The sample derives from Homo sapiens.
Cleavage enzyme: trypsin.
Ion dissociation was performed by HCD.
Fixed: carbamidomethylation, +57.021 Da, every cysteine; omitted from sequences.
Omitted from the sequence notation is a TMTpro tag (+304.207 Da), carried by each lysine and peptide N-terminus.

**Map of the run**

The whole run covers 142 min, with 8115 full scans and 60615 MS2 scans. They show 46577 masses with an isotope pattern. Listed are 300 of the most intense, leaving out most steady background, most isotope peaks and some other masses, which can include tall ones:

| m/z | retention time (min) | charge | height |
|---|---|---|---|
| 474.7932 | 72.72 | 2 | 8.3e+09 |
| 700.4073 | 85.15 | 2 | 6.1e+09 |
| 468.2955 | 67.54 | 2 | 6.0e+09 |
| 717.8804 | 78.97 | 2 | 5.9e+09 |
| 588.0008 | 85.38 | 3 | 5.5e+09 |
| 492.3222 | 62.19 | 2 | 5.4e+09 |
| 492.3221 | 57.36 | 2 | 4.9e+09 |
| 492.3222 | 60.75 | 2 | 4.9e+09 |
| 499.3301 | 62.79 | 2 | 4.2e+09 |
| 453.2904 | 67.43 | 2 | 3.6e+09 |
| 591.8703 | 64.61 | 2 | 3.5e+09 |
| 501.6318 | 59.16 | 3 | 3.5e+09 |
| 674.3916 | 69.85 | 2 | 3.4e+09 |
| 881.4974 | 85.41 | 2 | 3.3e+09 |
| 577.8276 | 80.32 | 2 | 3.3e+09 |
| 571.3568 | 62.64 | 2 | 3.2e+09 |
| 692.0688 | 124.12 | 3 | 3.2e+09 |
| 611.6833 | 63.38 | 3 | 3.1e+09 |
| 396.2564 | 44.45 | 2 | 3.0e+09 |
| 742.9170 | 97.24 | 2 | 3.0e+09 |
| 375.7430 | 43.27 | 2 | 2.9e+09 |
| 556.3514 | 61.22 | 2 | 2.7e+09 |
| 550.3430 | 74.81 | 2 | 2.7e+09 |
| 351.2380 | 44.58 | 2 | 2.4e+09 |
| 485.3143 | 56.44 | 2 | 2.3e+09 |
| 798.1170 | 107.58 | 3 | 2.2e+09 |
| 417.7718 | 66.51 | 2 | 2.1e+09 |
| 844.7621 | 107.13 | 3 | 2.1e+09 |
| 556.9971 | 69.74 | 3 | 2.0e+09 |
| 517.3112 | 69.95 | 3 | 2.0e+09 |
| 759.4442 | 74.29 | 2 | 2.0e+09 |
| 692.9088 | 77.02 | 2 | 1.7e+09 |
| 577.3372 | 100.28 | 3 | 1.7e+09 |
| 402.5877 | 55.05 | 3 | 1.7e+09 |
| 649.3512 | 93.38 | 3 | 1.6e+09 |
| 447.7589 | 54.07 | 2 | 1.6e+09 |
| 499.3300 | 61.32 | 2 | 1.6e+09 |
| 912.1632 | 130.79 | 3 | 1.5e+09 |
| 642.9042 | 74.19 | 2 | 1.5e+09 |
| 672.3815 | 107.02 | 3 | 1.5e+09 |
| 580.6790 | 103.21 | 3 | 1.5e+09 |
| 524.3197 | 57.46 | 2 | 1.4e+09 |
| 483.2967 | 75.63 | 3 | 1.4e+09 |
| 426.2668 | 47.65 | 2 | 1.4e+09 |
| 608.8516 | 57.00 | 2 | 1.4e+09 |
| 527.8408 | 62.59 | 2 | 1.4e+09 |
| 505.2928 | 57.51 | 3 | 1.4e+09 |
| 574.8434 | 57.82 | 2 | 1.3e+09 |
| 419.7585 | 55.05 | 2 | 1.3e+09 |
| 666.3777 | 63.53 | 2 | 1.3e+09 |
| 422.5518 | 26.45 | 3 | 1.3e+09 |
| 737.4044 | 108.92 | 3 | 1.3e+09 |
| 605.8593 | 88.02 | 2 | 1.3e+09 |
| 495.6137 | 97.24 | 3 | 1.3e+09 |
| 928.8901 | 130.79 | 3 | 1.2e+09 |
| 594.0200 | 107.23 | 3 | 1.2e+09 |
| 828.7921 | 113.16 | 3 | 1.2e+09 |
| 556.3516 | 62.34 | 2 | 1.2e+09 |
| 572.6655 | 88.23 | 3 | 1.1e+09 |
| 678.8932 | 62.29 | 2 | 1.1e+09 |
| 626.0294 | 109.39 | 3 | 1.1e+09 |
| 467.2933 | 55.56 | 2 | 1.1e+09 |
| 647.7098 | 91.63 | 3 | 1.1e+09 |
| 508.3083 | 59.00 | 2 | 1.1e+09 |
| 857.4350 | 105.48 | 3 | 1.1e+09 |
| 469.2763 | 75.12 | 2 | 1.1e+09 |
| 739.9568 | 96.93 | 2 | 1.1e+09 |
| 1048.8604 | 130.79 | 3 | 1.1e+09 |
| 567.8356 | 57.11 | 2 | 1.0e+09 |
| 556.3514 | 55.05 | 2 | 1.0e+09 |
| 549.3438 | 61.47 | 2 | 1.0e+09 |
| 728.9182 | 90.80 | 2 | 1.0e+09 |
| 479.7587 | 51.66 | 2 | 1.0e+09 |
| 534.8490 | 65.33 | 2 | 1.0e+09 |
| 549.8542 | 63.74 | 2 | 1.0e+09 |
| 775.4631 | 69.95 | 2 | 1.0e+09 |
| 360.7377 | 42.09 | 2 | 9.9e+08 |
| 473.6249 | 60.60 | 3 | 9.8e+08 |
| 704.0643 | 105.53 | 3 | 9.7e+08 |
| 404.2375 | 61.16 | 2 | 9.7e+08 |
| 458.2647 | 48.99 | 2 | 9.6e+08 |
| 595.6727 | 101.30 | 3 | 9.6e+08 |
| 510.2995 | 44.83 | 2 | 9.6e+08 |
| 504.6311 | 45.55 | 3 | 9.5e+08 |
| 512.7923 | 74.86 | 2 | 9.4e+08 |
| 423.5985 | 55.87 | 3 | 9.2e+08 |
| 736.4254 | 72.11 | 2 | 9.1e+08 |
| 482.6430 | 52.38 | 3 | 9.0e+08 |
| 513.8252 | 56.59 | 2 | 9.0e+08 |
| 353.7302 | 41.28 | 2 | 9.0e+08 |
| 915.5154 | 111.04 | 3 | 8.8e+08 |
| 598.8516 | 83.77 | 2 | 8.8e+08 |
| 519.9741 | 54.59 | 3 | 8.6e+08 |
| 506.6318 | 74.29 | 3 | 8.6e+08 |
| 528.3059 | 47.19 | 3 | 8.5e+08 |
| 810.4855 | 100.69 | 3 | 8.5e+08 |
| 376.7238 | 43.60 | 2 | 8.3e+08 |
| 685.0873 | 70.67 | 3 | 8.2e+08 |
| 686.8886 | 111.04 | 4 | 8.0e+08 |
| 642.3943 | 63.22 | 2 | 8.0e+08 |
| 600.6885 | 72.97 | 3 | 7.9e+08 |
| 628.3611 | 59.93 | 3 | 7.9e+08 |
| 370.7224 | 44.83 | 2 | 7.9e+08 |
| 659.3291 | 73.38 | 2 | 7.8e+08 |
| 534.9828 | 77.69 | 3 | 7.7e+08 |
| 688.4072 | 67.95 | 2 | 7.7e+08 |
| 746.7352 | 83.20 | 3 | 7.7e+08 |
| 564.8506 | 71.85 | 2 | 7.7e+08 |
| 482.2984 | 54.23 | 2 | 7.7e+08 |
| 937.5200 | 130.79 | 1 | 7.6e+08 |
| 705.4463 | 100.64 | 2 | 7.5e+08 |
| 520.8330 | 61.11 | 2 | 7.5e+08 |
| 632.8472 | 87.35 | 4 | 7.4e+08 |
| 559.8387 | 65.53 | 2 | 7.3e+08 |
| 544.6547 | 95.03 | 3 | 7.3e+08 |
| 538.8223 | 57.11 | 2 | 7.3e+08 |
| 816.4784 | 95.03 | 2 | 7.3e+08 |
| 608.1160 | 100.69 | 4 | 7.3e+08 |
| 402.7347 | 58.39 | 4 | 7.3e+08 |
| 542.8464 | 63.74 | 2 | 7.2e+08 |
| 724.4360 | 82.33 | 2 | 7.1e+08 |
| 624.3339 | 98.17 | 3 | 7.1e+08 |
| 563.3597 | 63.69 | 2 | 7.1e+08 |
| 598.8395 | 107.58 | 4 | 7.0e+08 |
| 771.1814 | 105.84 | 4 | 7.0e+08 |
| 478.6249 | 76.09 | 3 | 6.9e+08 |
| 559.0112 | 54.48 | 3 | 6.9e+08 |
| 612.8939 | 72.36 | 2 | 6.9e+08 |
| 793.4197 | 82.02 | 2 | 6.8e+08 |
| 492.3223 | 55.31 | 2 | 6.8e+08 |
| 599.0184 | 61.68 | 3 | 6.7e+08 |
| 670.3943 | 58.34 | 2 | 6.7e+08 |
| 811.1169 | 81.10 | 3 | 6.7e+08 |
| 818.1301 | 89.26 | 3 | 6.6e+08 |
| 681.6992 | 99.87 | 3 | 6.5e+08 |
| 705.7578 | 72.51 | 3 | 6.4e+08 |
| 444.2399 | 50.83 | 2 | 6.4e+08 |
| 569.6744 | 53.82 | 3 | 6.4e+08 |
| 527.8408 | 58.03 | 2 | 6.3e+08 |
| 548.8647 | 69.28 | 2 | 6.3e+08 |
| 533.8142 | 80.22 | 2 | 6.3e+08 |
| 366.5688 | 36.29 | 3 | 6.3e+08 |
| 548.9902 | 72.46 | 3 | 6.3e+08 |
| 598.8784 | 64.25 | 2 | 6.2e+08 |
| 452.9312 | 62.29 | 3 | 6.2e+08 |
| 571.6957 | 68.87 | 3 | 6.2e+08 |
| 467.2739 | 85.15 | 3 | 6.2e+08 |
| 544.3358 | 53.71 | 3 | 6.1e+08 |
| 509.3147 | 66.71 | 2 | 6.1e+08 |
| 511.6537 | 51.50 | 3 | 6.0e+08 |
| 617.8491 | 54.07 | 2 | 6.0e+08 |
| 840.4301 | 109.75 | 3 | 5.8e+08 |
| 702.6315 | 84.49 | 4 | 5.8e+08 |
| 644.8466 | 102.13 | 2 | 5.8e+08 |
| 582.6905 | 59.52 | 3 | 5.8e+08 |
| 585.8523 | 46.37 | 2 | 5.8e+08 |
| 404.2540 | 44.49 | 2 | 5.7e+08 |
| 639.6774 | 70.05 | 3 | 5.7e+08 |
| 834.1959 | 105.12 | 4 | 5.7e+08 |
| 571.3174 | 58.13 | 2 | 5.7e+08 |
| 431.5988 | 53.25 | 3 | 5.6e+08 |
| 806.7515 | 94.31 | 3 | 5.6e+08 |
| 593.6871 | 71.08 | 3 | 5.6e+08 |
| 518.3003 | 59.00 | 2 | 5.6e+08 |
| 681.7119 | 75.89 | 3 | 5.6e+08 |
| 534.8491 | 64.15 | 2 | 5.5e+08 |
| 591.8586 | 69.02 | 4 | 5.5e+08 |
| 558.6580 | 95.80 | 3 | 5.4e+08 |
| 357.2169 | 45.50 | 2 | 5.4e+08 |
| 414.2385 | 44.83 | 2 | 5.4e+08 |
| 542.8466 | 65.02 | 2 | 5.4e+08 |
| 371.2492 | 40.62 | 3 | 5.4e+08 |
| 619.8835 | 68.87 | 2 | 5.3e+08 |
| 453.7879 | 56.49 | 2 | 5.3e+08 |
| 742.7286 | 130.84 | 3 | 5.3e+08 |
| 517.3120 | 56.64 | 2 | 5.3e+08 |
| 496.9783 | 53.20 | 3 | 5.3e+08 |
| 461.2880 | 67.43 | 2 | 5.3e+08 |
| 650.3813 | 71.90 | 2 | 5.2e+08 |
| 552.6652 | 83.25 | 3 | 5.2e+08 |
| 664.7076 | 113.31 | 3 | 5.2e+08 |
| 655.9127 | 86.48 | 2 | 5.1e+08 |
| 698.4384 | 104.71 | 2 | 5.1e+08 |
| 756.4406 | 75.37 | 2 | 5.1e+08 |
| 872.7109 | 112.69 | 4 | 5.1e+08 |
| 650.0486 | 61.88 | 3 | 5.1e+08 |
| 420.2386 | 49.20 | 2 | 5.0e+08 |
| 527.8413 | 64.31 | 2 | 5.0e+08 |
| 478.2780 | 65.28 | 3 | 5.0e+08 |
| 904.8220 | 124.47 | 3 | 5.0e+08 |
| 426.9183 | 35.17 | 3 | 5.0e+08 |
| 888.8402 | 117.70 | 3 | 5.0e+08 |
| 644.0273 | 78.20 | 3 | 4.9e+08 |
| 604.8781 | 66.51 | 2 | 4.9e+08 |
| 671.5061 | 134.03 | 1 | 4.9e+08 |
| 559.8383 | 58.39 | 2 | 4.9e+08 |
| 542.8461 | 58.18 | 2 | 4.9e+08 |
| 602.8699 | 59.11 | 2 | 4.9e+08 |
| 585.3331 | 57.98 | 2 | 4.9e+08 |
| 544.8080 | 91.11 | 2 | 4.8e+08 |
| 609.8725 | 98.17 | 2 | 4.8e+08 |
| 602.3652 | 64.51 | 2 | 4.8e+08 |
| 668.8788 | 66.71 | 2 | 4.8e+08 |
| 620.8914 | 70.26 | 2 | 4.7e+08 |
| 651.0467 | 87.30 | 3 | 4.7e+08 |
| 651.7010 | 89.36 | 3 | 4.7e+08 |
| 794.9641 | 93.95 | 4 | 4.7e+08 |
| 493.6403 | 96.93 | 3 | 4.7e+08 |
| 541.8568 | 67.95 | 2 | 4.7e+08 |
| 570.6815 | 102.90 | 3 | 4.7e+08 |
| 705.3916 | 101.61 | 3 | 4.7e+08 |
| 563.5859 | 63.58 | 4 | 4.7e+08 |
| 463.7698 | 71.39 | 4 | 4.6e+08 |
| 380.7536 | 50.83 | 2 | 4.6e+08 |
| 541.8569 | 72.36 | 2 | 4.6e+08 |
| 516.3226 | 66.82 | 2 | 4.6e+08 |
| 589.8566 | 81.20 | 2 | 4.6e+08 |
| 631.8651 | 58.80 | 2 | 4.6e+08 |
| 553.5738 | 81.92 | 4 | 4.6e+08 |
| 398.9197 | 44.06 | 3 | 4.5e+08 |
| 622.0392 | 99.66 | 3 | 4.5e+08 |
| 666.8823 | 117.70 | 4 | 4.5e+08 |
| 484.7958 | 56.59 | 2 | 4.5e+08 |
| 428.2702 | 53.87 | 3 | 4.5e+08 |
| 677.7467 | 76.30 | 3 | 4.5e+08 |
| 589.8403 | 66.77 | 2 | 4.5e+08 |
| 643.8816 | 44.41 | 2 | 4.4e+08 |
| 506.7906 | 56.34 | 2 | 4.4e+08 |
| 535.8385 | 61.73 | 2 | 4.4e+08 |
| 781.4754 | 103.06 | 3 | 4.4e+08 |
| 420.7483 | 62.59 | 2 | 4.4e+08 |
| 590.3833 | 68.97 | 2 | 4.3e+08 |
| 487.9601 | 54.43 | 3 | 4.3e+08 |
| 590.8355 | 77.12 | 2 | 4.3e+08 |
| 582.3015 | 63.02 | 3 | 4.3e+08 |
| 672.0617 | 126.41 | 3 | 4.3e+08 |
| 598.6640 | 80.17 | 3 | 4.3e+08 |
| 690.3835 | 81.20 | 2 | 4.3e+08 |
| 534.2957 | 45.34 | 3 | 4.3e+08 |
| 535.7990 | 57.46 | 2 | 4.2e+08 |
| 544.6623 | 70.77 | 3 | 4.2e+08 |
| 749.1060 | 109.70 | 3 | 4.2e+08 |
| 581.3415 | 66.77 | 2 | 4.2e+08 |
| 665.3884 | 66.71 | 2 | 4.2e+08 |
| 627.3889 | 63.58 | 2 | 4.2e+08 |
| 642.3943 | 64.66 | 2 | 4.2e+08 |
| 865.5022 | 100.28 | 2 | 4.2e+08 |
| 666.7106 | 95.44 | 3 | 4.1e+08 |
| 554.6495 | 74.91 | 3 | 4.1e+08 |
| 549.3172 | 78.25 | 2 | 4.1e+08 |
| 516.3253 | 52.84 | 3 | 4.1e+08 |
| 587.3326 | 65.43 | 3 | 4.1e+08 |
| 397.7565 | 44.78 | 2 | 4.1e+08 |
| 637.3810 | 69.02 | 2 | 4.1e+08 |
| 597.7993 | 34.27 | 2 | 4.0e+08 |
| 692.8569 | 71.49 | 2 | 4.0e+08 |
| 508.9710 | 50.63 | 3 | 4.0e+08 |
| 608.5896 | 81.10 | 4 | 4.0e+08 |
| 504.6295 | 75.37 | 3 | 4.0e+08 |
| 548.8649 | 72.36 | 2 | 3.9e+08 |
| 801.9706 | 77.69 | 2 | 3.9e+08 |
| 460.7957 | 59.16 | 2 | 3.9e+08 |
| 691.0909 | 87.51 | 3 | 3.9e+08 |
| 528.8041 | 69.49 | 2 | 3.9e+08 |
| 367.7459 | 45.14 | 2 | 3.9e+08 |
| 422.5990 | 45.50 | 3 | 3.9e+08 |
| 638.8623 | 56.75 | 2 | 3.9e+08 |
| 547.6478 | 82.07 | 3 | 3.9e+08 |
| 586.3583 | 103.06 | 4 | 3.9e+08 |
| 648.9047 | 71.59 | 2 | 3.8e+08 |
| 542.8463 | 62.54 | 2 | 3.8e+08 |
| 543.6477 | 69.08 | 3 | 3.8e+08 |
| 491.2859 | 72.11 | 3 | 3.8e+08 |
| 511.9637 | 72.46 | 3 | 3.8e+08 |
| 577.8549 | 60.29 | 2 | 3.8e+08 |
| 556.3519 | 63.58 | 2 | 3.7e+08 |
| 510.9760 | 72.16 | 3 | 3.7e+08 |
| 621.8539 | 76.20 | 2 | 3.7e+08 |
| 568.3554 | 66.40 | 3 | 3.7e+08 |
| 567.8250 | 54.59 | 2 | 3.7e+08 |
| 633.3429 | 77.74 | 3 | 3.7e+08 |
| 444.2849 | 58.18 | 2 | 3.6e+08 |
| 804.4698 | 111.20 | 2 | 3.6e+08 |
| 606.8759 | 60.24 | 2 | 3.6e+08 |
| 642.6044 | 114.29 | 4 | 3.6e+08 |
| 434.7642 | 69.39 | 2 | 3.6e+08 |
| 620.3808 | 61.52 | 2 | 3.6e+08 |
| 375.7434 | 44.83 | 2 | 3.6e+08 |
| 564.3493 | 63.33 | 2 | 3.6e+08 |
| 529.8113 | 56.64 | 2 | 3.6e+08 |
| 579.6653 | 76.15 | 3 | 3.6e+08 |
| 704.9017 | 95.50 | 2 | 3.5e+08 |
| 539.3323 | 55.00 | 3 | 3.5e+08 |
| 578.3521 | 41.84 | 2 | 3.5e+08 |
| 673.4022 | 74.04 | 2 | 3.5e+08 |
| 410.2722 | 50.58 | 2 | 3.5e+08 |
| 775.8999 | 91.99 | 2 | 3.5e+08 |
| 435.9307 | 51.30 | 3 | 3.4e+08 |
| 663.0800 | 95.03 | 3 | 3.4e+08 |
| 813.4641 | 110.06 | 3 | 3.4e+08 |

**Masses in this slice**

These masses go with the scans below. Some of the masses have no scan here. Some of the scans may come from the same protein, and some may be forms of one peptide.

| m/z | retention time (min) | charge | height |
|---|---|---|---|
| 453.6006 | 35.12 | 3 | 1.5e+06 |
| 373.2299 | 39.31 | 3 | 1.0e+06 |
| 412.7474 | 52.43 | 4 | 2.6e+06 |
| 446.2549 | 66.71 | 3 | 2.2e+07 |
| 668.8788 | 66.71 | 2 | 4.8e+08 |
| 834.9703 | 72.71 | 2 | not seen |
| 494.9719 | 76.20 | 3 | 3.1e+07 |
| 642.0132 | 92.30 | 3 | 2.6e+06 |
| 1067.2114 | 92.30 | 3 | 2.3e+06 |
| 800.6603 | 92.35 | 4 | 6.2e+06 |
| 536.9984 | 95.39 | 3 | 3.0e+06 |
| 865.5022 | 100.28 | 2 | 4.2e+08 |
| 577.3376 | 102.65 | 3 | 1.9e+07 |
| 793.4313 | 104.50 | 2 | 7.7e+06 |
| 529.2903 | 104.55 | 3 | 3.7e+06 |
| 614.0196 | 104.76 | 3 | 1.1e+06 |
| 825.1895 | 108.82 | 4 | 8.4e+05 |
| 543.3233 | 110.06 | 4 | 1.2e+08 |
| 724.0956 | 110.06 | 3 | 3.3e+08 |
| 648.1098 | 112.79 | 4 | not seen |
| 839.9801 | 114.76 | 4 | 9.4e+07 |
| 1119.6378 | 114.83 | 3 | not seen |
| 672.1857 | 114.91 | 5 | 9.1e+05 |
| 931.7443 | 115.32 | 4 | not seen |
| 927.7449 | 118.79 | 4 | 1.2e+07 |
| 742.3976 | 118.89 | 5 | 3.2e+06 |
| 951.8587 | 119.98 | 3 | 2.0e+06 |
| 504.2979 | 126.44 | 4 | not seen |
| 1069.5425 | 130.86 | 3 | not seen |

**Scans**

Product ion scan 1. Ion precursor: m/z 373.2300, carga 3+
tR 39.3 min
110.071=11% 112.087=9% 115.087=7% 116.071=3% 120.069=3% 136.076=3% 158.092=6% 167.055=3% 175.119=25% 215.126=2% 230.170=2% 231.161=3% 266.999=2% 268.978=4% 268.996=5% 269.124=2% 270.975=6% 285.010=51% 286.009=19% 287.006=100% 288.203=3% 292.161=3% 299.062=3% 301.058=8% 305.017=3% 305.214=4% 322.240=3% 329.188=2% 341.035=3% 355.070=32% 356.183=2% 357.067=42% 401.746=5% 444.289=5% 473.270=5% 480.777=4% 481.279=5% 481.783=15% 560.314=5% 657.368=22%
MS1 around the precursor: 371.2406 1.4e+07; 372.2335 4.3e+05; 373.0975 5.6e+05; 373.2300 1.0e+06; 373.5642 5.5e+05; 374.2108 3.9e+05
Explained peaks: 112.087 (imm(R-NH3)) | 158.092 (y(1)-NH3) | 175.119 (y(1)) | 231.161 (b(1)(2+)) | 288.203 (y(2)) | 305.214 (cleaved tag) | 329.188 (y(6)(2+)) | 560.314 (y(5)) | 657.368 (y(6))
Sequence: RPGNTLR - 98%
Protein: Triple functional domain protein (TRIO, O75962)

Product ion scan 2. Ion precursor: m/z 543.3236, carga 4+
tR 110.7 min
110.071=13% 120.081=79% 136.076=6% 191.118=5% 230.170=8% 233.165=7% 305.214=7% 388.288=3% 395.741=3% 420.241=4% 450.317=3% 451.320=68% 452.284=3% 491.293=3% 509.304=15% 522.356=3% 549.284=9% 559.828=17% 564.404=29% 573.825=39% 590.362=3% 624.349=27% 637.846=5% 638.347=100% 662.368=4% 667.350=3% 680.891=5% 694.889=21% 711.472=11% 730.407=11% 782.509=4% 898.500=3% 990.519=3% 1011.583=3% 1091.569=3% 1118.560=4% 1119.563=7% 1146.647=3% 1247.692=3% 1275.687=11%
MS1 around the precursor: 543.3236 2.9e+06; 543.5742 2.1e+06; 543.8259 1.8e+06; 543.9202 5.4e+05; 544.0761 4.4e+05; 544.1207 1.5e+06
Explained peaks: 120.081 (imm(F)) | 305.214 (cleaved tag) | 395.741 (b(4)(2+)) | 451.320 (y(1)) | 452.284 (b(5)(2+)) | 509.304 (b(6)(2+)) | 564.404 (y(2)) | 573.825 (b(7)(2+)) | 638.347 (b(8)(2+)) | 694.889 (b(9)(2+)) | 711.472 (y(3)) | 730.407 (b(10)(2+)) | 782.509 (y(4)) | 1146.647 (b(7)) | 1247.692 (a(8)) | 1275.687 (b(8))
Sequence: RIESLNEEIAFLK - 99%
Protein: Desmin (DES, P17661)

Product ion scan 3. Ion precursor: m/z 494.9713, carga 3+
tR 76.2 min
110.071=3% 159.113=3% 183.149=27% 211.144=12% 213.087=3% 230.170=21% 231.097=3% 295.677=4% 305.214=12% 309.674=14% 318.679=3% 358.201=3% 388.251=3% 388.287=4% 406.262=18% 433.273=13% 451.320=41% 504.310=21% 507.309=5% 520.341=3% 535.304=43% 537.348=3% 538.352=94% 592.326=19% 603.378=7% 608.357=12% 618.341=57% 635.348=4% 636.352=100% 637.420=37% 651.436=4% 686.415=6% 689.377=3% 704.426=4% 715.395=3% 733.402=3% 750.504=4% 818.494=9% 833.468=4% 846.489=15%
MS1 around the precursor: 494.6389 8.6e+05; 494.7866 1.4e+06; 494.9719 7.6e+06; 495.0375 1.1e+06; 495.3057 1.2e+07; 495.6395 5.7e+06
Explained peaks: 183.149 (internal PI-CO) | 211.144 (internal PI) | 213.087 (internal ET-H2O) | 231.097 (internal ET) | 305.214 (cleaved tag) | 406.262 (b(1)) | 451.320 (y(1)) | 507.309 (a(2)) | 520.341 (y(2)-H2O) | 535.304 (b(2)) | 538.352 (y(2)) | 608.357 (a(3)) | 618.341 (b(3)-H2O) | 636.352 (b(3)) | 637.420 (y(3)) | 715.395 (b(4)-H2O) | 733.402 (b(4)) | 750.504 (y(4)) | 818.494 (a(5)) | 846.489 (b(5))
Sequence: TETPIVSK - 99%
Protein: Vesicle-associated membrane protein-associated protein B/C (VAPB, O95292)

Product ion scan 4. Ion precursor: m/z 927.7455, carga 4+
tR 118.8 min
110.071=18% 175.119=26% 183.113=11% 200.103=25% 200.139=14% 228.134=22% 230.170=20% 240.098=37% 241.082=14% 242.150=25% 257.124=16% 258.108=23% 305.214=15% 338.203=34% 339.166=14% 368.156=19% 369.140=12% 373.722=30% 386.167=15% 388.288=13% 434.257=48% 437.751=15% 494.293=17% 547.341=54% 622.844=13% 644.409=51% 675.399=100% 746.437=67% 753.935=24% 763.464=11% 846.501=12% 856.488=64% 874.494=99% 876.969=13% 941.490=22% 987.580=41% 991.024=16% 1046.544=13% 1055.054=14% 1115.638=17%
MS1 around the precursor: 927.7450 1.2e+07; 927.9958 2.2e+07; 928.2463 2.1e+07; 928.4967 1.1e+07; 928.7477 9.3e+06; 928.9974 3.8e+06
Explained peaks: 175.119 (y(1)) | 200.103 (internal QA) | 200.139 (internal QV-CO) | 228.134 (internal QV) | 240.098 (internal QE-H2O) | 242.150 (internal LQ) | 257.124 (internal QQ) | 258.108 (internal QE) | 305.214 (cleaved tag) | 368.156 (internal QEQ-H2O) | 386.167 (internal QEQ) | 434.257 (b(1)) | 547.341 (b(2)) | 644.409 (y(6)) | 675.399 (b(3)) | 746.437 (b(4)) | 753.935 (y(11)(2+)) | 846.501 (a(5)) | 856.488 (y(8)) | 874.494 (b(5)) | 876.969 (y(13)(2+)) | 941.490 (y(14)(2+)) | 987.580 (b(6)) | 991.024 (y(15)(2+)) | 1046.544 (y(16)-NH3(2+)) | 1055.054 (y(16)(2+)) | 1115.638 (b(7))
Sequence: ELQAQLQEQQVQVEMDMSKPDLTAALR - 99%
Protein: Desmin (DES, P17661)

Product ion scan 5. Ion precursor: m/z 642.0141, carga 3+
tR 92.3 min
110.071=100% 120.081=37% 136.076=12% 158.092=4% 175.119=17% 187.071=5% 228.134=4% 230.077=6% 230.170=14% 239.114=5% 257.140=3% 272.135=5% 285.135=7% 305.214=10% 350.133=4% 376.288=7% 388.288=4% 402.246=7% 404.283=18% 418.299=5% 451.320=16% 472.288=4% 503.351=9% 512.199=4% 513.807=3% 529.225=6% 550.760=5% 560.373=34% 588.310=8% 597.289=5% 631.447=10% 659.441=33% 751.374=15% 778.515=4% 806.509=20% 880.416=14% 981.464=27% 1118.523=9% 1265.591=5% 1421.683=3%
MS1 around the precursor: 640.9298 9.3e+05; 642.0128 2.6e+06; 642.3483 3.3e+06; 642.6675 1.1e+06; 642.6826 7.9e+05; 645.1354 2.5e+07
Explained peaks: 110.071 (imm(H)) | 120.081 (imm(F)) | 136.076 (imm(Y)) | 158.092 (y(1)-NH3) | 175.119 (y(1)) | 187.071 (internal GE) | 228.134 (internal LN) | 239.114 (internal HT) | 257.140 (y(4)-H2O(2+)) | 272.135 (y(2)-NH3) | 285.135 (internal FH) | 305.214 (cleaved tag) | 350.133 (internal EYG) | 376.288 (a(1)) | 402.246 (y(3)) | 404.283 (b(1)) | 472.288 (b(6)(2+)) | 503.351 (b(2)) | 513.807 (b(7)-H2O(2+)) | 550.760 (y(9)-H2O(2+)) | 560.373 (b(3)) | 588.310 (y(5)) | 631.447 (a(4)) | 659.441 (b(4)) | 751.374 (y(6)) | 778.515 (a(5)) | 806.509 (b(5)) | 880.416 (y(7)) | 981.464 (y(8)) | 1118.523 (y(9)) | 1265.591 (y(10)) | 1421.683 (y(12))
Sequence: VVGVFHTEYGELNR - 99%
Protein: Protein NipSnap homolog 3B (NIPSNAP3B, Q9BS92)

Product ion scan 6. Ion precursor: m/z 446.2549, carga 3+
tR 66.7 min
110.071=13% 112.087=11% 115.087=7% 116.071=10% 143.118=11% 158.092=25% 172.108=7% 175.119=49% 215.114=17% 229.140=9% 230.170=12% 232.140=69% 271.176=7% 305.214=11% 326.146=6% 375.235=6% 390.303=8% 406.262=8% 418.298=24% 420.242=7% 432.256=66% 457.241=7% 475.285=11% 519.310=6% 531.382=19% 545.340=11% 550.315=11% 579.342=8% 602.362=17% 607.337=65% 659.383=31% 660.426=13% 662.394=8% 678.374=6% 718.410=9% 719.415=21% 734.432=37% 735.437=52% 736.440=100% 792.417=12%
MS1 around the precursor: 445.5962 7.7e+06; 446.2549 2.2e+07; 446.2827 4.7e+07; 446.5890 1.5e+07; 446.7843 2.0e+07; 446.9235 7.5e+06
Explained peaks: 112.087 (imm(R-NH3)) | 158.092 (y(1)-NH3) | 175.119 (y(1)) | 271.176 (y(2)-NH3) | 305.214 (cleaved tag) | 375.235 (y(3)) | 406.262 (b(1)) | 432.256 (y(4)) | 475.285 (b(2)-H2O) | 545.340 (y(5)) | 550.315 (b(3)) | 579.342 (a(4)) | 602.362 (y(6)) | 607.337 (b(4)) | 659.383 (y(7)) | 678.374 (b(5)) | 792.417 (b(7))
Sequence: TSGGAGGLGSLR - 99%
Protein: Desmin (DES, P17661)

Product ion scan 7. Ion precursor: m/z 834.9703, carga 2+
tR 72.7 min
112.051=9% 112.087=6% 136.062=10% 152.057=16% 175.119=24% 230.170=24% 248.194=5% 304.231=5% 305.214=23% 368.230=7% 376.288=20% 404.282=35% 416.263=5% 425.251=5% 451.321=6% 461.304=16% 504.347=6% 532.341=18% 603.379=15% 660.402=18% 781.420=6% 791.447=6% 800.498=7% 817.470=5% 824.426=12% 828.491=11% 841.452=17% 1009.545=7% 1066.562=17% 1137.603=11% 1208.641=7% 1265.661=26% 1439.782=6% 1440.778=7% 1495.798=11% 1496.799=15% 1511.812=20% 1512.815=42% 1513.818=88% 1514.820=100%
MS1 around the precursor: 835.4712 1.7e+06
Explained peaks: 112.087 (imm(R-NH3)) | 175.119 (y(1)) | 305.214 (cleaved tag) | 368.230 (y(3)-NH3) | 376.288 (a(1)) | 404.282 (b(1)) | 425.251 (y(4)-NH3) | 461.304 (b(2)) | 504.347 (a(3)) | 532.341 (b(3)) | 603.379 (b(4)) | 660.402 (b(5)) | 800.498 (a(7)) | 824.426 (y(9)-NH3) | 828.491 (b(7)) | 841.452 (y(9)) | 1009.545 (y(11)) | 1066.562 (y(12)) | 1137.603 (y(13)) | 1208.641 (y(14)) | 1265.661 (y(15))
Sequence: VGAAGPAPGTGSGPLR - 90%
Protein: E3 ubiquitin-protein ligase HECTD3 (HECTD3, Q5T447)

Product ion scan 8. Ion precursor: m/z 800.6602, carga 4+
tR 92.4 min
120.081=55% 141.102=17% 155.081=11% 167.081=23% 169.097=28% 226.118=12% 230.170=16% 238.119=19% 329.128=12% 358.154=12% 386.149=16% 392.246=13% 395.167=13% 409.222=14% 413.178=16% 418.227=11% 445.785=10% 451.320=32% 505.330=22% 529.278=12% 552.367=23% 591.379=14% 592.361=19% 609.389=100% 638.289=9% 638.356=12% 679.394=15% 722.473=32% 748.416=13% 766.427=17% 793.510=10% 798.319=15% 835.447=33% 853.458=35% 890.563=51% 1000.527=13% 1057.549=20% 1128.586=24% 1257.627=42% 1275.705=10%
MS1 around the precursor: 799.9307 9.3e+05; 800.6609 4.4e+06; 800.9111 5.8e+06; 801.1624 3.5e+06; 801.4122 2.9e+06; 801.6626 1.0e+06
Explained peaks: 120.081 (imm(F)) | 141.102 (internal AP-CO) | 155.081 (internal PG) | 169.097 (internal AP) | 226.118 (internal APG) | 329.128 (internal ACP) | 386.149 (internal PGAC) | 392.246 (b(1)) | 413.178 (internal PGGGGS) | 445.785 (y(6)(2+)) | 451.320 (y(1)) | 505.330 (b(2)) | 552.367 (y(2)) | 591.379 (y(3)-H2O) | 592.361 (b(3)) | 609.389 (y(3)) | 638.356 (y(10)(2+)) | 679.394 (b(4)) | 722.473 (y(4)) | 748.416 (b(5)-H2O) | 766.427 (b(5)) | 793.510 (y(5)) | 835.447 (b(6)-H2O) | 853.458 (b(6)) | 890.563 (y(6)) | 1000.527 (b(7)) | 1057.549 (b(8)) | 1128.586 (b(9)) | 1257.627 (b(10)) | 1275.705 (y(10))
Sequence: SISSSSFGAEPSAPGGGGSPGACPALGTK - 99%
Protein: Reticulon-3 (RTN3, O95197)

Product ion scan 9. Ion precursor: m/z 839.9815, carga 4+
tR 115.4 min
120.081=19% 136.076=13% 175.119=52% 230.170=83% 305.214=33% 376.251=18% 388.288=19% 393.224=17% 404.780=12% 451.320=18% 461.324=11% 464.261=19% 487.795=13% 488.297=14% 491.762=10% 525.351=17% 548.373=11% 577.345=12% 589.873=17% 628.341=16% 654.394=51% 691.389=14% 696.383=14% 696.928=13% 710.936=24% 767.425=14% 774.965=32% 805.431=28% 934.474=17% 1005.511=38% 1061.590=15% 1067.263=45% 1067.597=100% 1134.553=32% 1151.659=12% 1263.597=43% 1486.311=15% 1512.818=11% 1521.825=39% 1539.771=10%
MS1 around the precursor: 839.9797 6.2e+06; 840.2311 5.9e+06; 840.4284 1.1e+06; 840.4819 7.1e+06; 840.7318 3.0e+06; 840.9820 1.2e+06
Explained peaks: 120.081 (imm(F)) | 175.119 (y(1)) | 305.214 (cleaved tag) | 376.251 (b(1)) | 393.224 (y(3)) | 404.780 (b(2)(2+)) | 461.324 (b(3)(2+)) | 464.261 (y(4)) | 525.351 (b(4)(2+)) | 577.345 (y(5)) | 589.873 (b(5)(2+)) | 654.394 (b(6)(2+)) | 691.389 (y(6)) | 710.936 (b(7)(2+)) | 774.965 (b(8)(2+)) | 805.431 (y(7)) | 934.474 (y(8)) | 1005.511 (y(9)) | 1134.553 (y(10)) | 1263.597 (y(11))
Sequence: AKLQEEIQLKEEAENNLAAFR - 99%
Protein: Desmin (DES, P17661)

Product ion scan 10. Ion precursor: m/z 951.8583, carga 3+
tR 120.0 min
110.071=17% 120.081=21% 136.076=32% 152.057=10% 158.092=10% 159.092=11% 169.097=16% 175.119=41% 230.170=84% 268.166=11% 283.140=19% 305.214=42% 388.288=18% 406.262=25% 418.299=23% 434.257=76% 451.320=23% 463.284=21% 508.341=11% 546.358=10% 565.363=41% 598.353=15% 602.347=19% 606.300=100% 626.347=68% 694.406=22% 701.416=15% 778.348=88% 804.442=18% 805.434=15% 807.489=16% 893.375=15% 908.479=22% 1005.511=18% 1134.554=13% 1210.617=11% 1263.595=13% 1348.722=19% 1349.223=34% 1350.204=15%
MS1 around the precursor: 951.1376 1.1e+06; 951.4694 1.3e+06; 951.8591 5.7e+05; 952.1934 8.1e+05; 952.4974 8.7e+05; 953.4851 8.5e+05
Relative to scan 9, the neutral mass is about 503.34 Da lighter. The peaks in common include scan 9's y(1), y(7), y(9), y(10) and y(11).
Explained peaks: 120.081 (imm(F)) | 158.092 (y(1)-NH3) | 175.119 (y(1)) | 305.214 (cleaved tag) | 418.299 (b(1)) | 546.358 (b(2)) | 804.442 (b(4)) | 805.434 (y(7)) | 1005.511 (y(9)) | 1134.554 (y(10)) | 1263.595 (y(11))
Sequence: LQEEIQLKEEAENNLAAFR - 90%
Protein: Desmin (DES, P17661)

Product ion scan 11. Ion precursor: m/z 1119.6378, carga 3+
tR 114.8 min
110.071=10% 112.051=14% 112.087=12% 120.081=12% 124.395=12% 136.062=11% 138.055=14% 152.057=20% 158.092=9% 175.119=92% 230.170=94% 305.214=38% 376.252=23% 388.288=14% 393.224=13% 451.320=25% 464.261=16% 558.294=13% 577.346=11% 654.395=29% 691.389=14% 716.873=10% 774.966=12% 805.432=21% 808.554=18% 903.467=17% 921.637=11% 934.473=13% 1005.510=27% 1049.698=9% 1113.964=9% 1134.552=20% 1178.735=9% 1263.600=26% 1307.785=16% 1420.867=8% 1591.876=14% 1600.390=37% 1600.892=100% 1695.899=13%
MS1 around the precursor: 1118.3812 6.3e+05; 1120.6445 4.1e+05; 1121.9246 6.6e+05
The same neutral mass as scan 9, at another charge. The peaks in common include scan 9's y(4), y(5), y(6), y(7), y(8), y(9), y(10) and y(11).
Explained peaks: 112.087 (imm(R-NH3)) | 120.081 (imm(F)) | 158.092 (y(1)-NH3) | 175.119 (y(1)) | 305.214 (cleaved tag) | 376.252 (b(1)) | 393.224 (y(3)) | 464.261 (y(4)) | 577.346 (y(5)) | 654.395 (b(6)(2+)) | 691.389 (y(6)) | 774.966 (b(8)(2+)) | 805.432 (y(7)) | 808.554 (b(2)) | 921.637 (b(3)) | 934.473 (y(8)) | 1005.510 (y(9)) | 1049.698 (b(4)) | 1113.964 (parent-NH3(3+)) | 1134.552 (y(10)) | 1178.735 (b(5)) | 1263.600 (y(11)) | 1307.785 (b(6)) | 1420.867 (b(7)) | 1695.899 (y(12))
Sequence: AKLQEEIQLKEEAENNLAAFR - 99%
Protein: Desmin (DES, P17661)

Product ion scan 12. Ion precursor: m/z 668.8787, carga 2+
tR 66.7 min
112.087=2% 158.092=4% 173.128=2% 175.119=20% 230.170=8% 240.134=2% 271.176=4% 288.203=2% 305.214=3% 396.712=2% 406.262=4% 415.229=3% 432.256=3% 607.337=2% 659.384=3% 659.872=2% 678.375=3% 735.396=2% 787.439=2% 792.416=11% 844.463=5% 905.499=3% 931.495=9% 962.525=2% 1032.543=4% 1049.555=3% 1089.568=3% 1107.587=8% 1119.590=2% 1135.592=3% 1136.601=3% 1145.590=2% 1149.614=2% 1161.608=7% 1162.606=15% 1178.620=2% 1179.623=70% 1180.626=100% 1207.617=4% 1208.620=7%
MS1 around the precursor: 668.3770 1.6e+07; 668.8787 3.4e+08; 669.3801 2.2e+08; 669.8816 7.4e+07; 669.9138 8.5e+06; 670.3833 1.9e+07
Same neutral mass as scan 6, at another charge and at about the same time. The peaks in common include scan 6's b(1), b(4), b(5), b(7), y(1), y(4) and y(7).
Explained peaks: 112.087 (imm(R-NH3)) | 158.092 (y(1)-NH3) | 175.119 (y(1)) | 271.176 (y(2)-NH3) | 288.203 (y(2)) | 305.214 (cleaved tag) | 406.262 (b(1)) | 415.229 (y(4)-NH3) | 432.256 (y(4)) | 607.337 (b(4)) | 659.384 (y(7)) | 659.872 (parent-H2O(2+)) | 678.375 (b(5)) | 735.396 (b(6)) | 787.439 (y(9)) | 792.416 (b(7)) | 844.463 (y(10)) | 905.499 (b(8)) | 931.495 (y(11)) | 962.525 (b(9)) | 1049.555 (b(10))
Sequence: TSGGAGGLGSLR - 99%
Protein: Desmin (DES, P17661)

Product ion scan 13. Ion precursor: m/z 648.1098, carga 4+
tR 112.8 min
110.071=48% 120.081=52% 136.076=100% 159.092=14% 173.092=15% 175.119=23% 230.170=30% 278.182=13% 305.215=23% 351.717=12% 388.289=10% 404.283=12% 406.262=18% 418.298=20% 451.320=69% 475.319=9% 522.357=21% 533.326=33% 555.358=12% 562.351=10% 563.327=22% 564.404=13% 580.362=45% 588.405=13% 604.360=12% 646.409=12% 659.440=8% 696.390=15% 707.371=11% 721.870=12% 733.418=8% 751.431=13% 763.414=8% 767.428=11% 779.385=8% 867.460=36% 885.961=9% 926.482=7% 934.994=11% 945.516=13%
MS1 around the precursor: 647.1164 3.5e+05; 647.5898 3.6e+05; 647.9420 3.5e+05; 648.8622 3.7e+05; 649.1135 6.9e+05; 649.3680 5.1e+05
Explained peaks: 120.081 (imm(F)) | 136.076 (imm(Y)) | 305.215 (cleaved tag) | 404.283 (b(1)) | 451.320 (y(1)) | 533.326 (b(2)) | 562.351 (y(2)-H2O) | 580.362 (y(2)) | 646.409 (b(3)) | 867.460 (b(12)(2+))
Sequence: VELQELNDRFANYIEK - 90%
Protein: Desmin (DES, P17661)

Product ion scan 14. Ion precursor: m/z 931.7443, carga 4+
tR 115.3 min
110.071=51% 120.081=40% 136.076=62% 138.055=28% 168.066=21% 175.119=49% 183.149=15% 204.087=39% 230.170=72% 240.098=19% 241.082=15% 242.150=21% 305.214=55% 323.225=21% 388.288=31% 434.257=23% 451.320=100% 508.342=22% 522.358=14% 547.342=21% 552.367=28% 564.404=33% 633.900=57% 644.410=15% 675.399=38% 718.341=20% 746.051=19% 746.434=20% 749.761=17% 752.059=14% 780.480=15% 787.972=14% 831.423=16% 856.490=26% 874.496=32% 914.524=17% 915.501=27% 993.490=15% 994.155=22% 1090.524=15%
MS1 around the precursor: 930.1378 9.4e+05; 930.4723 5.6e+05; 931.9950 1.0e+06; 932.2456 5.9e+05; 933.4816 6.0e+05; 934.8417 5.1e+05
Explained peaks: 175.119 (y(1)) | 305.214 (cleaved tag) | 434.257 (b(1)) | 547.342 (b(2)) | 644.410 (y(6)) | 675.399 (b(3)) | 746.434 (b(4)) | 856.490 (y(8)) | 874.496 (b(5))
Sequence: ELQAQLQEQQVQVEMDM(+15.99)SKPDLTAALR - 45%; ELQAQLQEQQVQVEM(+15.99)DMSKPDLTAALR - 45%
Localization is not certain.
Protein: Desmin (DES, P17661)

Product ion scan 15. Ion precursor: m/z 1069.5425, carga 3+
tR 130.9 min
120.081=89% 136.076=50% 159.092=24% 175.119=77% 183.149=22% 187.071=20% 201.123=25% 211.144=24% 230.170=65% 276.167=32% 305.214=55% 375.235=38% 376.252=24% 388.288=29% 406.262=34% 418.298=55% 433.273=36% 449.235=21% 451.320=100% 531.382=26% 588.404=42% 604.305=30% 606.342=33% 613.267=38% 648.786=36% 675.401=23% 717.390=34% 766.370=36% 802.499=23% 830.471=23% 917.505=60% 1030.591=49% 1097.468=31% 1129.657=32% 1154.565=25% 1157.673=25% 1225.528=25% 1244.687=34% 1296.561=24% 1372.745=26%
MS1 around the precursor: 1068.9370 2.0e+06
Explained peaks: 120.081 (imm(F)) | 136.076 (imm(Y)) | 175.119 (y(1)) | 276.167 (y(2)) | 305.214 (cleaved tag) | 406.262 (b(1)) | 1154.565 (b(9))
Sequence: TPSSYGAGELLDFSLADAVNQEFLTTR - 60%
Protein: Desmin (DES, P17661), if the peptide is right

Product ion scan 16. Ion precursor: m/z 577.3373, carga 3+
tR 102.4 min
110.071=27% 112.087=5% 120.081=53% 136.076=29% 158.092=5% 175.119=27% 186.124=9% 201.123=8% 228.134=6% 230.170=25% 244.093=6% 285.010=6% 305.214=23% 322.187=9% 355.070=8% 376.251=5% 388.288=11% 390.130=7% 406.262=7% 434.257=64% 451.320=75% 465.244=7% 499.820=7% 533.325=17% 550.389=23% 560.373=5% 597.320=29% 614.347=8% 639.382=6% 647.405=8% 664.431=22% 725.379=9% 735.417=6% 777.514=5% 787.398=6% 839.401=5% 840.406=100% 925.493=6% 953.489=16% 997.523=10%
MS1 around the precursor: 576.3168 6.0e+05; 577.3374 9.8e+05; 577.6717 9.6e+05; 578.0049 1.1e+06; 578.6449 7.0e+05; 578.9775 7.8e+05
Explained peaks: 136.076 (imm(Y)) | 228.134 (internal LN) | 244.093 (internal QD) | 305.214 (cleaved tag) | 406.262 (a(1)) | 434.257 (b(1)) | 451.320 (y(1)) | 550.389 (y(2)) | 597.320 (b(2)) | 647.405 (y(3)-NH3) | 664.431 (y(3)) | 725.379 (b(3)) | 777.514 (y(4)) | 840.406 (b(4)) | 925.493 (a(5)) | 953.489 (b(5))
Sequence: EYQDLLNVK - 99%
Protein: Desmin (DES, P17661) (or a close relative)

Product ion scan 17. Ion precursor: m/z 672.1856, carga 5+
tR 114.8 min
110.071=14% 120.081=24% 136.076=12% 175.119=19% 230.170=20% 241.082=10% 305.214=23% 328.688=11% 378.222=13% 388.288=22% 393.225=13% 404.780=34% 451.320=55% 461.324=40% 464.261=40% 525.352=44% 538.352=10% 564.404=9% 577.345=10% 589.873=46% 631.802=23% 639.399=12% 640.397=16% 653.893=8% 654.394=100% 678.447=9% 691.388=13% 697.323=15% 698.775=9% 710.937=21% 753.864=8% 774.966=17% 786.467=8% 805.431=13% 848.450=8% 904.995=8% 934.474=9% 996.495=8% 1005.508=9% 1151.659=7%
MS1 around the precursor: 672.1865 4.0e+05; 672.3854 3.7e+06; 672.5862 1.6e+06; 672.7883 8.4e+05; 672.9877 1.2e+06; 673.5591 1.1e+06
The same neutral mass as scan 11, at another charge and at about the same time. The peaks in common include that scan's y(1), y(3), y(4), y(5), y(6), y(7), y(8) and y(9).
Explained peaks: 120.081 (imm(F)) | 175.119 (y(1)) | 305.214 (cleaved tag) | 393.225 (y(3)) | 404.780 (b(2)(2+)) | 461.324 (b(3)(2+)) | 464.261 (y(4)) | 525.352 (b(4)(2+)) | 577.345 (y(5)) | 589.873 (b(5)(2+)) | 654.394 (b(6)(2+)) | 691.388 (y(6)) | 698.775 (b(10)(3+)) | 710.937 (b(7)(2+)) | 774.966 (b(8)(2+)) | 805.431 (y(7)) | 848.450 (y(12)(2+)) | 904.995 (y(13)(2+)) | 934.474 (y(8)) | 1005.508 (y(9))
Sequence: AKLQEEIQLKEEAENNLAAFR - 99%
Protein: Desmin (DES, P17661)

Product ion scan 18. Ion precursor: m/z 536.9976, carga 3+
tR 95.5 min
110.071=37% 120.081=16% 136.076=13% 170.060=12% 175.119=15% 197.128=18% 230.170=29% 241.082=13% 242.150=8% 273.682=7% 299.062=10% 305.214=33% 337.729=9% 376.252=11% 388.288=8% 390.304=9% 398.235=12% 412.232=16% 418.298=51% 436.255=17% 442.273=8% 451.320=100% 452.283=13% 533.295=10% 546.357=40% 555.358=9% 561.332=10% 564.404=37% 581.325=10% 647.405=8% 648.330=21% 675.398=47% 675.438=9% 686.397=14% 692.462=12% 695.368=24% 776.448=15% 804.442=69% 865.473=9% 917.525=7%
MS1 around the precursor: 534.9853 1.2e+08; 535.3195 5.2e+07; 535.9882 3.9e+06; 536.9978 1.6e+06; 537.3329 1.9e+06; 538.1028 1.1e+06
Compared with scan 10, this peptide measures about 1244.58 Da lighter. Shared peaks include scan 10's b(1), b(2) and b(4).
Explained peaks: 242.150 (internal IQ) | 305.214 (cleaved tag) | 390.304 (a(1)) | 418.298 (b(1)) | 451.320 (y(1)) | 546.357 (b(2)) | 564.404 (y(2)) | 647.405 (a(3)) | 675.398 (b(3)) | 675.438 (y(3)-NH3) | 692.462 (y(3)) | 776.448 (a(4)) | 804.442 (b(4)) | 917.525 (b(5))
Sequence: LQEEIQLK - 99%
Protein: Desmin (DES, P17661)

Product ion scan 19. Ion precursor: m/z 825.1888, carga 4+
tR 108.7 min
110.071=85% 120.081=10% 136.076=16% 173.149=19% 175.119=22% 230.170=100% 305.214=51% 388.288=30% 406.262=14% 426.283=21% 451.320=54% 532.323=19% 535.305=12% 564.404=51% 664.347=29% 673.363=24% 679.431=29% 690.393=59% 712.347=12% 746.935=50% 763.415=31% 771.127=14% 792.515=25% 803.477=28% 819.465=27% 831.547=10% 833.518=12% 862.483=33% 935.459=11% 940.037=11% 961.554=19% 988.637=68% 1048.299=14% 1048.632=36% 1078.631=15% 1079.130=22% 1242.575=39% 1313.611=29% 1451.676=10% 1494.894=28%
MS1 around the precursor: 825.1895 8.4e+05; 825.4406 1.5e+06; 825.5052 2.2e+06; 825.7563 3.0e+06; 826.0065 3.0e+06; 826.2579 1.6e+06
Explained peaks: 110.071 (imm(H)) | 120.081 (imm(F)) | 136.076 (imm(Y)) | 175.119 (y(1)) | 305.214 (cleaved tag) | 426.283 (b(2)(2+)) | 532.323 (b(4)(2+)) | 673.363 (y(5)) | 690.393 (b(7)(2+)) | 746.935 (b(8)(2+)) | 803.477 (b(9)(2+)) | 935.459 (y(7)) | 1242.575 (y(10)) | 1313.611 (y(11))
Sequence: NKPDSTQLILEHAGSYFDEIQQR - 90%
Protein: Triple functional domain protein (TRIO, O75962)

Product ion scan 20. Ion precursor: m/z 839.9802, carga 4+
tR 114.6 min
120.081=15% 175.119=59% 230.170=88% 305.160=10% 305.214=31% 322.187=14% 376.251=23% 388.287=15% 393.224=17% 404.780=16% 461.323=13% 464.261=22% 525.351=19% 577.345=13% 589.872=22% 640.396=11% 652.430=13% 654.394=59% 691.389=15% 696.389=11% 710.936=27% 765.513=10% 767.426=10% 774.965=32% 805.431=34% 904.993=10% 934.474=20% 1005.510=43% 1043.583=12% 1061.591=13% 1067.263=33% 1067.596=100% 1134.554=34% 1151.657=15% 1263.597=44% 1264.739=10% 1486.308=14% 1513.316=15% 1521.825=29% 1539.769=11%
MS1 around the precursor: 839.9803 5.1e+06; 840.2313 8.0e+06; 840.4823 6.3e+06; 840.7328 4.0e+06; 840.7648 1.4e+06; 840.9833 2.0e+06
The same neutral mass as scan 17, at another charge and at about the same time. Shared peaks include that scan's y(3), y(4), y(5), y(6), y(7), y(8), y(9) and y(13)(2+).
Explained peaks: 120.081 (imm(F)) | 175.119 (y(1)) | 305.160 (y(2)-NH3) | 305.214 (cleaved tag) | 322.187 (y(2)) | 376.251 (b(1)) | 393.224 (y(3)) | 404.780 (b(2)(2+)) | 461.323 (b(3)(2+)) | 464.261 (y(4)) | 525.351 (b(4)(2+)) | 577.345 (y(5)) | 589.872 (b(5)(2+)) | 654.394 (b(6)(2+)) | 691.389 (y(6)) | 710.936 (b(7)(2+)) | 774.965 (b(8)(2+)) | 805.431 (y(7)) | 904.993 (y(13)(2+)) | 934.474 (y(8)) | 1005.510 (y(9)) | 1061.591 (b(20)(3+)) | 1134.554 (y(10)) | 1263.597 (y(11))
Sequence: AKLQEEIQLKEEAENNLAAFR - 99%
Protein: Desmin (DES, P17661)

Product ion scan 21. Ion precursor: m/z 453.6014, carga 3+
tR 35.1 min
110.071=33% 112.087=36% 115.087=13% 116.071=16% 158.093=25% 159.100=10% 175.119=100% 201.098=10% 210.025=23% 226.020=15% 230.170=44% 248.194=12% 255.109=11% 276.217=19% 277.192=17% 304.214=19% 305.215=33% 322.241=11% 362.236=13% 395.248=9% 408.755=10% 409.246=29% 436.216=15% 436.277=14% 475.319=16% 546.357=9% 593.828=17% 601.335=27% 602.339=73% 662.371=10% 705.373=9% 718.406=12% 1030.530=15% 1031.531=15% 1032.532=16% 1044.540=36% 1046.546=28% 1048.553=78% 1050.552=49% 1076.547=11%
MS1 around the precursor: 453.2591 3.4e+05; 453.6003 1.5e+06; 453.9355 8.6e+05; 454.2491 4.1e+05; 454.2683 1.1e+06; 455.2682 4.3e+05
Explained peaks: 112.087 (imm(R-NH3)) | 158.093 (y(1)-NH3) | 175.119 (y(1)) | 304.214 (y(2)(2+)) | 305.215 (cleaved tag)
Sequence: SGSSEKR - 35%
Protein: Receptor-type tyrosine-protein phosphatase F (PTPRF, P10586), if the peptide is right

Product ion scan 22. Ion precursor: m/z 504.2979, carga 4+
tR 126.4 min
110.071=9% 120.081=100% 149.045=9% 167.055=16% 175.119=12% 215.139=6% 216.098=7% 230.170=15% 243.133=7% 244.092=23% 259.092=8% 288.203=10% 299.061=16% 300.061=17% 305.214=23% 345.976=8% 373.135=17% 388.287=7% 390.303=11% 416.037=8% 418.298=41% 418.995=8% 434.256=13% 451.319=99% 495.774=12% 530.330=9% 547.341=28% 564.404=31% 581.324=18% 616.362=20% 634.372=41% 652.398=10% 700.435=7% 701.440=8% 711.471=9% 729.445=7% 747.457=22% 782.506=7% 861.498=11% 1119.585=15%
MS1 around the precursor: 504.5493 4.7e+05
Relative to scan 2, this peptide measures about 156.10 Da lighter. Recurring here: scan 2's y(1), y(2), y(3) and y(4). Shifted by that mass: that scan's b(8) to 1119.585 (b(7) here).
Explained peaks: 120.081 (imm(F)) | 215.139 (internal EI-CO) | 216.098 (internal NE-CO) | 243.133 (internal EI) | 244.092 (internal NE) | 259.092 (internal EE) | 305.214 (cleaved tag) | 373.135 (internal NEE) | 390.303 (a(1)) | 418.298 (b(1)) | 451.319 (y(1)) | 547.341 (b(2)) | 564.404 (y(2)) | 616.362 (b(3)-H2O) | 634.372 (b(3)) | 711.471 (y(3)) | 729.445 (b(4)-H2O) | 747.457 (b(4)) | 782.506 (y(4)) | 861.498 (b(5)) | 1119.585 (b(7))
Sequence: IESLNEEIAFLK - 99%
Protein: Desmin (DES, P17661)

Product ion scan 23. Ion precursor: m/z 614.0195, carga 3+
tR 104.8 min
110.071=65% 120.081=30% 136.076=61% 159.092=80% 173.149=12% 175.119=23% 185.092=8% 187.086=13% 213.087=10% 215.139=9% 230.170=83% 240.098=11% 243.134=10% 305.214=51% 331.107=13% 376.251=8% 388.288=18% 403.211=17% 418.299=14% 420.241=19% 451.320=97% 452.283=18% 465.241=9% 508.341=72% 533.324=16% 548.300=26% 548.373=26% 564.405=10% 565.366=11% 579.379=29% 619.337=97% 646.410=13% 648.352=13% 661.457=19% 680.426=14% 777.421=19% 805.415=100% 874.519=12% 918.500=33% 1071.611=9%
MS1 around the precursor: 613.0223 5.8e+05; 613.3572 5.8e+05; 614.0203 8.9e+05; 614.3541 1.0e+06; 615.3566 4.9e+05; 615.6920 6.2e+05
Explained peaks: 159.092 (imm(W)) | 215.139 (internal LE-CO) | 243.134 (internal LE) | 305.214 (cleaved tag) | 451.320 (y(1)) | 508.341 (y(2)) | 548.300 (b(2)) | 579.379 (y(3)) | 619.337 (b(3)) | 680.426 (y(4)) | 777.421 (a(4)) | 805.415 (b(4)) | 918.500 (b(5))
Sequence: NEAWILETAGK - 99%
Protein: Secernin-3 (SCRN3, Q0VDG4)

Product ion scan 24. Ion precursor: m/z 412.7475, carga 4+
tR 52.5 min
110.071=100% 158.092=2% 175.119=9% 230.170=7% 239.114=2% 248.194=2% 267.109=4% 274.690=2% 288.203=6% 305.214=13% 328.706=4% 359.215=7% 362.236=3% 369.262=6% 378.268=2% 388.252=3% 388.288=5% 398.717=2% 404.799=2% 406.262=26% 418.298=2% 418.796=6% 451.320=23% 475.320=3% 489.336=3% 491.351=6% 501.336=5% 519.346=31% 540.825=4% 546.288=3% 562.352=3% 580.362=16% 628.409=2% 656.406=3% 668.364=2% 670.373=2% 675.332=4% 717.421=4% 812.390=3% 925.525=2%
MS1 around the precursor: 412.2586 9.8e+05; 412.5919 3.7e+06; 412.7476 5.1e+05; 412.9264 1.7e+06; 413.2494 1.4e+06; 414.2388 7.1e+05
Explained peaks: 110.071 (imm(H)) | 158.092 (y(1)-NH3) | 175.119 (y(1)) | 239.114 (internal HE-CO) | 267.109 (internal HE) | 288.203 (y(2)) | 305.214 (cleaved tag) | 369.262 (b(1)(2+)) | 418.796 (b(2)(2+)) | 546.288 (y(4)) | 675.332 (y(5)) | 812.390 (y(6))
Sequence: KVHEEEIR - 99%
Protein: Desmin (DES, P17661)

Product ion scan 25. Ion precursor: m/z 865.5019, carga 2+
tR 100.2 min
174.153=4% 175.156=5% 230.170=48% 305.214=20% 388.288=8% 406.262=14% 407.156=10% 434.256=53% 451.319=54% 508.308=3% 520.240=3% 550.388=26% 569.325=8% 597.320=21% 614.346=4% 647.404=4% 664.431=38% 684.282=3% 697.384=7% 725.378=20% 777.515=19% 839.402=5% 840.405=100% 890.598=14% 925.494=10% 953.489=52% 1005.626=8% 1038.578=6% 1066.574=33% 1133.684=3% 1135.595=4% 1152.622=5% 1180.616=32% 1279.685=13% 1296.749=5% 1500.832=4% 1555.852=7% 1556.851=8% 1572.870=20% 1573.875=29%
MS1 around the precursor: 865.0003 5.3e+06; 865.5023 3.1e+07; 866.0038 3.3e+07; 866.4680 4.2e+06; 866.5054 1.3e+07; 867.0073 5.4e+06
The same neutral mass as scan 16, at another charge, but 2 min earlier. Recurring here: that scan's b(2), b(3), b(4), b(5), y(1), y(2), y(3) and y(4).
Explained peaks: 305.214 (cleaved tag) | 406.262 (a(1)) | 407.156 (internal YQD) | 434.256 (b(1)) | 451.319 (y(1)) | 520.240 (internal YQDL) | 550.388 (y(2)) | 569.325 (a(2)) | 597.320 (b(2)) | 647.404 (y(3)-NH3) | 664.431 (y(3)) | 697.384 (a(3)) | 725.378 (b(3)) | 777.515 (y(4)) | 840.405 (b(4)) | 890.598 (y(5)) | 925.494 (a(5)) | 953.489 (b(5)) | 1005.626 (y(6)) | 1038.578 (a(6)) | 1066.574 (b(6)) | 1133.684 (y(7)) | 1152.622 (a(7)) | 1180.616 (b(7)) | 1279.685 (b(8)) | 1296.749 (y(8))
Sequence: EYQDLLNVK - 99%
Protein: Desmin (DES, P17661) (or a close relative)

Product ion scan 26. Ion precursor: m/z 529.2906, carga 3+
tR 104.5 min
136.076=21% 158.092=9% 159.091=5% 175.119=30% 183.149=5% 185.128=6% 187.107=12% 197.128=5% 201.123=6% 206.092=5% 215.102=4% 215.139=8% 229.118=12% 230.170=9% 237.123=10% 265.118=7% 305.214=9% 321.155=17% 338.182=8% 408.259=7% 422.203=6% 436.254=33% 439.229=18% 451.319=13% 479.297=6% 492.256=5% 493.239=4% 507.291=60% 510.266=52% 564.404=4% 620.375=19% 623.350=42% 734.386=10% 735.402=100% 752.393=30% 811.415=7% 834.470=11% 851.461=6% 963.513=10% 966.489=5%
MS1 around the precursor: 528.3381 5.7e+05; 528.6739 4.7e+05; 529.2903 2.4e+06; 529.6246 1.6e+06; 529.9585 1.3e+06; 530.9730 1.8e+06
Explained peaks: 136.076 (imm(Y)) | 158.092 (y(1)-NH3) | 175.119 (y(1)) | 185.128 (internal AL) | 187.107 (internal DV-CO) | 201.123 (internal LD-CO) | 215.102 (internal DV) | 229.118 (internal LD) | 237.123 (internal TY-CO) | 265.118 (internal TY) | 305.214 (cleaved tag) | 321.155 (y(2)-NH3) | 338.182 (y(2)) | 408.259 (a(1)) | 422.203 (y(3)-NH3) | 436.254 (b(1)) | 439.229 (y(3)) | 479.297 (a(2)) | 492.256 (y(4)-H2O) | 493.239 (y(4)-NH3) | 507.291 (b(2)) | 510.266 (y(4)) | 620.375 (b(3)) | 623.350 (y(5)) | 734.386 (y(6)-H2O) | 735.402 (b(4)) | 752.393 (y(6)) | 834.470 (b(5)) | 851.461 (y(7)) | 963.513 (b(6)) | 966.489 (y(8))
Sequence: MALDVEIATYR - 99%
Protein: Desmin (DES, P17661)

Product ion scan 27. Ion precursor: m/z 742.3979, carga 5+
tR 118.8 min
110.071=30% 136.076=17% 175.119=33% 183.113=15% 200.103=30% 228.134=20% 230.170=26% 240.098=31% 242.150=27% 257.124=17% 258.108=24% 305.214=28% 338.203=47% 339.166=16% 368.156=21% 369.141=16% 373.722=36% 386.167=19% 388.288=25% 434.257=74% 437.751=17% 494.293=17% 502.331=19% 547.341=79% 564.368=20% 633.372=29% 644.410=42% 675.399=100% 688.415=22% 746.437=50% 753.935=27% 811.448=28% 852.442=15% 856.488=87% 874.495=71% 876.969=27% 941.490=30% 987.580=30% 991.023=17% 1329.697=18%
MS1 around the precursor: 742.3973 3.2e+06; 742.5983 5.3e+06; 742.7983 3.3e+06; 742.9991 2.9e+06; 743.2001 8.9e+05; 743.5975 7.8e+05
The same neutral mass as scan 4, at another charge and at about the same time. The peaks in common include scan 4's b(6), y(1), y(6), y(8), y(11)(2+), y(13)(2+), y(14)(2+) and y(15)(2+).
Explained peaks: 175.119 (y(1)) | 200.103 (internal QA) | 228.134 (internal QV) | 240.098 (internal QE-H2O) | 242.150 (internal LQ) | 257.124 (internal QQ) | 258.108 (internal QE) | 305.214 (cleaved tag) | 368.156 (internal QEQ-H2O) | 386.167 (internal QEQ) | 434.257 (b(1)) | 547.341 (b(2)) | 644.410 (y(6)) | 675.399 (b(3)) | 688.415 (y(10)(2+)) | 746.437 (b(4)) | 753.935 (y(11)(2+)) | 811.448 (y(12)(2+)) | 856.488 (y(8)) | 874.495 (b(5)) | 876.969 (y(13)(2+)) | 941.490 (y(14)(2+)) | 987.580 (b(6)) | 991.023 (y(15)(2+))
Sequence: ELQAQLQEQQVQVEMDMSKPDLTAALR - 99%
Protein: Desmin (DES, P17661)

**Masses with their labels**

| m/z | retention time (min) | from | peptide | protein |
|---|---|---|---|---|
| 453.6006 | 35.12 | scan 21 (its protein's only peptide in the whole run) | SGSSEKR (only a guess) | PTPRF, if the peptide is right (rests on one peptide) |
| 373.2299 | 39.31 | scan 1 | RPGNTLR | TRIO |
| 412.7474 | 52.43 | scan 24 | KVHEEEIR | DES |
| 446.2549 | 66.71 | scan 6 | TSGGAGGLGSLR | DES |
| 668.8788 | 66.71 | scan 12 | TSGGAGGLGSLR | DES |
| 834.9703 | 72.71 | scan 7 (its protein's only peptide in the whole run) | VGAAGPAPGTGSGPLR | HECTD3 (rests on one peptide) |
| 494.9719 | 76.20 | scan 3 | TETPIVSK | VAPB |
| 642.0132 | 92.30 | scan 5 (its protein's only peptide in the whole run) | VVGVFHTEYGELNR | NIPSNAP3B (rests on one peptide) |
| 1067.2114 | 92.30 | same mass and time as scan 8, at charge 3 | SISSSSFGAEPSAPGGGGSPGACPALGTK | RTN3 |
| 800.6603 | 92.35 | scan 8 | SISSSSFGAEPSAPGGGGSPGACPALGTK | RTN3 |
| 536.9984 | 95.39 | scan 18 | LQEEIQLK | DES |
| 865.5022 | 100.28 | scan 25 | EYQDLLNVK | DES (or a close relative) |
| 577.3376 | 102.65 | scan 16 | EYQDLLNVK | DES (or a close relative) |
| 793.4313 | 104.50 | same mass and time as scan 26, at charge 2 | MALDVEIATYR | DES |
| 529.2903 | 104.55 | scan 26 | MALDVEIATYR | DES |
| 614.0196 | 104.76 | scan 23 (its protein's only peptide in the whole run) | NEAWILETAGK | SCRN3 (rests on one peptide) |
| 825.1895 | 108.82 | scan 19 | NKPDSTQLILEHAGSYFDEIQQR | TRIO |
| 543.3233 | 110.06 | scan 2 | RIESLNEEIAFLK | DES |
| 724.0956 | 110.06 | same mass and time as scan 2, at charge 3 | RIESLNEEIAFLK | DES |
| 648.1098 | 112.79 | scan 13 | VELQELNDRFANYIEK | DES |
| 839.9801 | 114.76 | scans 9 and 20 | AKLQEEIQLKEEAENNLAAFR | DES |
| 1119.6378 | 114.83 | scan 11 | AKLQEEIQLKEEAENNLAAFR | DES |
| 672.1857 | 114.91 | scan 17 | AKLQEEIQLKEEAENNLAAFR | DES |
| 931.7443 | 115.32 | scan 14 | ELQAQLQEQQVQVEMDM(+15.99)SKPDLTAALR (site uncertain) | DES |
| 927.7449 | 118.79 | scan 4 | ELQAQLQEQQVQVEMDMSKPDLTAALR | DES |
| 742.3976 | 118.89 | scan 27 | ELQAQLQEQQVQVEMDMSKPDLTAALR | DES |
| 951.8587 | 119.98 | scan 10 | LQEEIQLKEEAENNLAAFR | DES |
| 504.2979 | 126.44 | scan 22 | IESLNEEIAFLK | DES |
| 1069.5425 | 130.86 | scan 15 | TPSSYGAGELLDFSLADAVNQEFLTTR (uncertain) | DES, if the peptide is right |

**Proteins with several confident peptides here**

- Scans 1 and 19: 2 peptides of Triple functional domain protein (TRIO, O75962). These scans cover residues 1389-1411 and 1768-1774 of its 3097 residues.
- Scans 2, 4, 6, 9, 10, 11, 12, 13, 14, 16, 17, 18, 20, 22, 24, 25, 26 and 27: 11 peptides of Desmin (DES, P17661). These scans cover residues 59-70, 110-125, 192-212, 228-275 and 387-406 of its 470 residues. 1 of the peptides could also come from a close relative. Scan 15 may belong here too.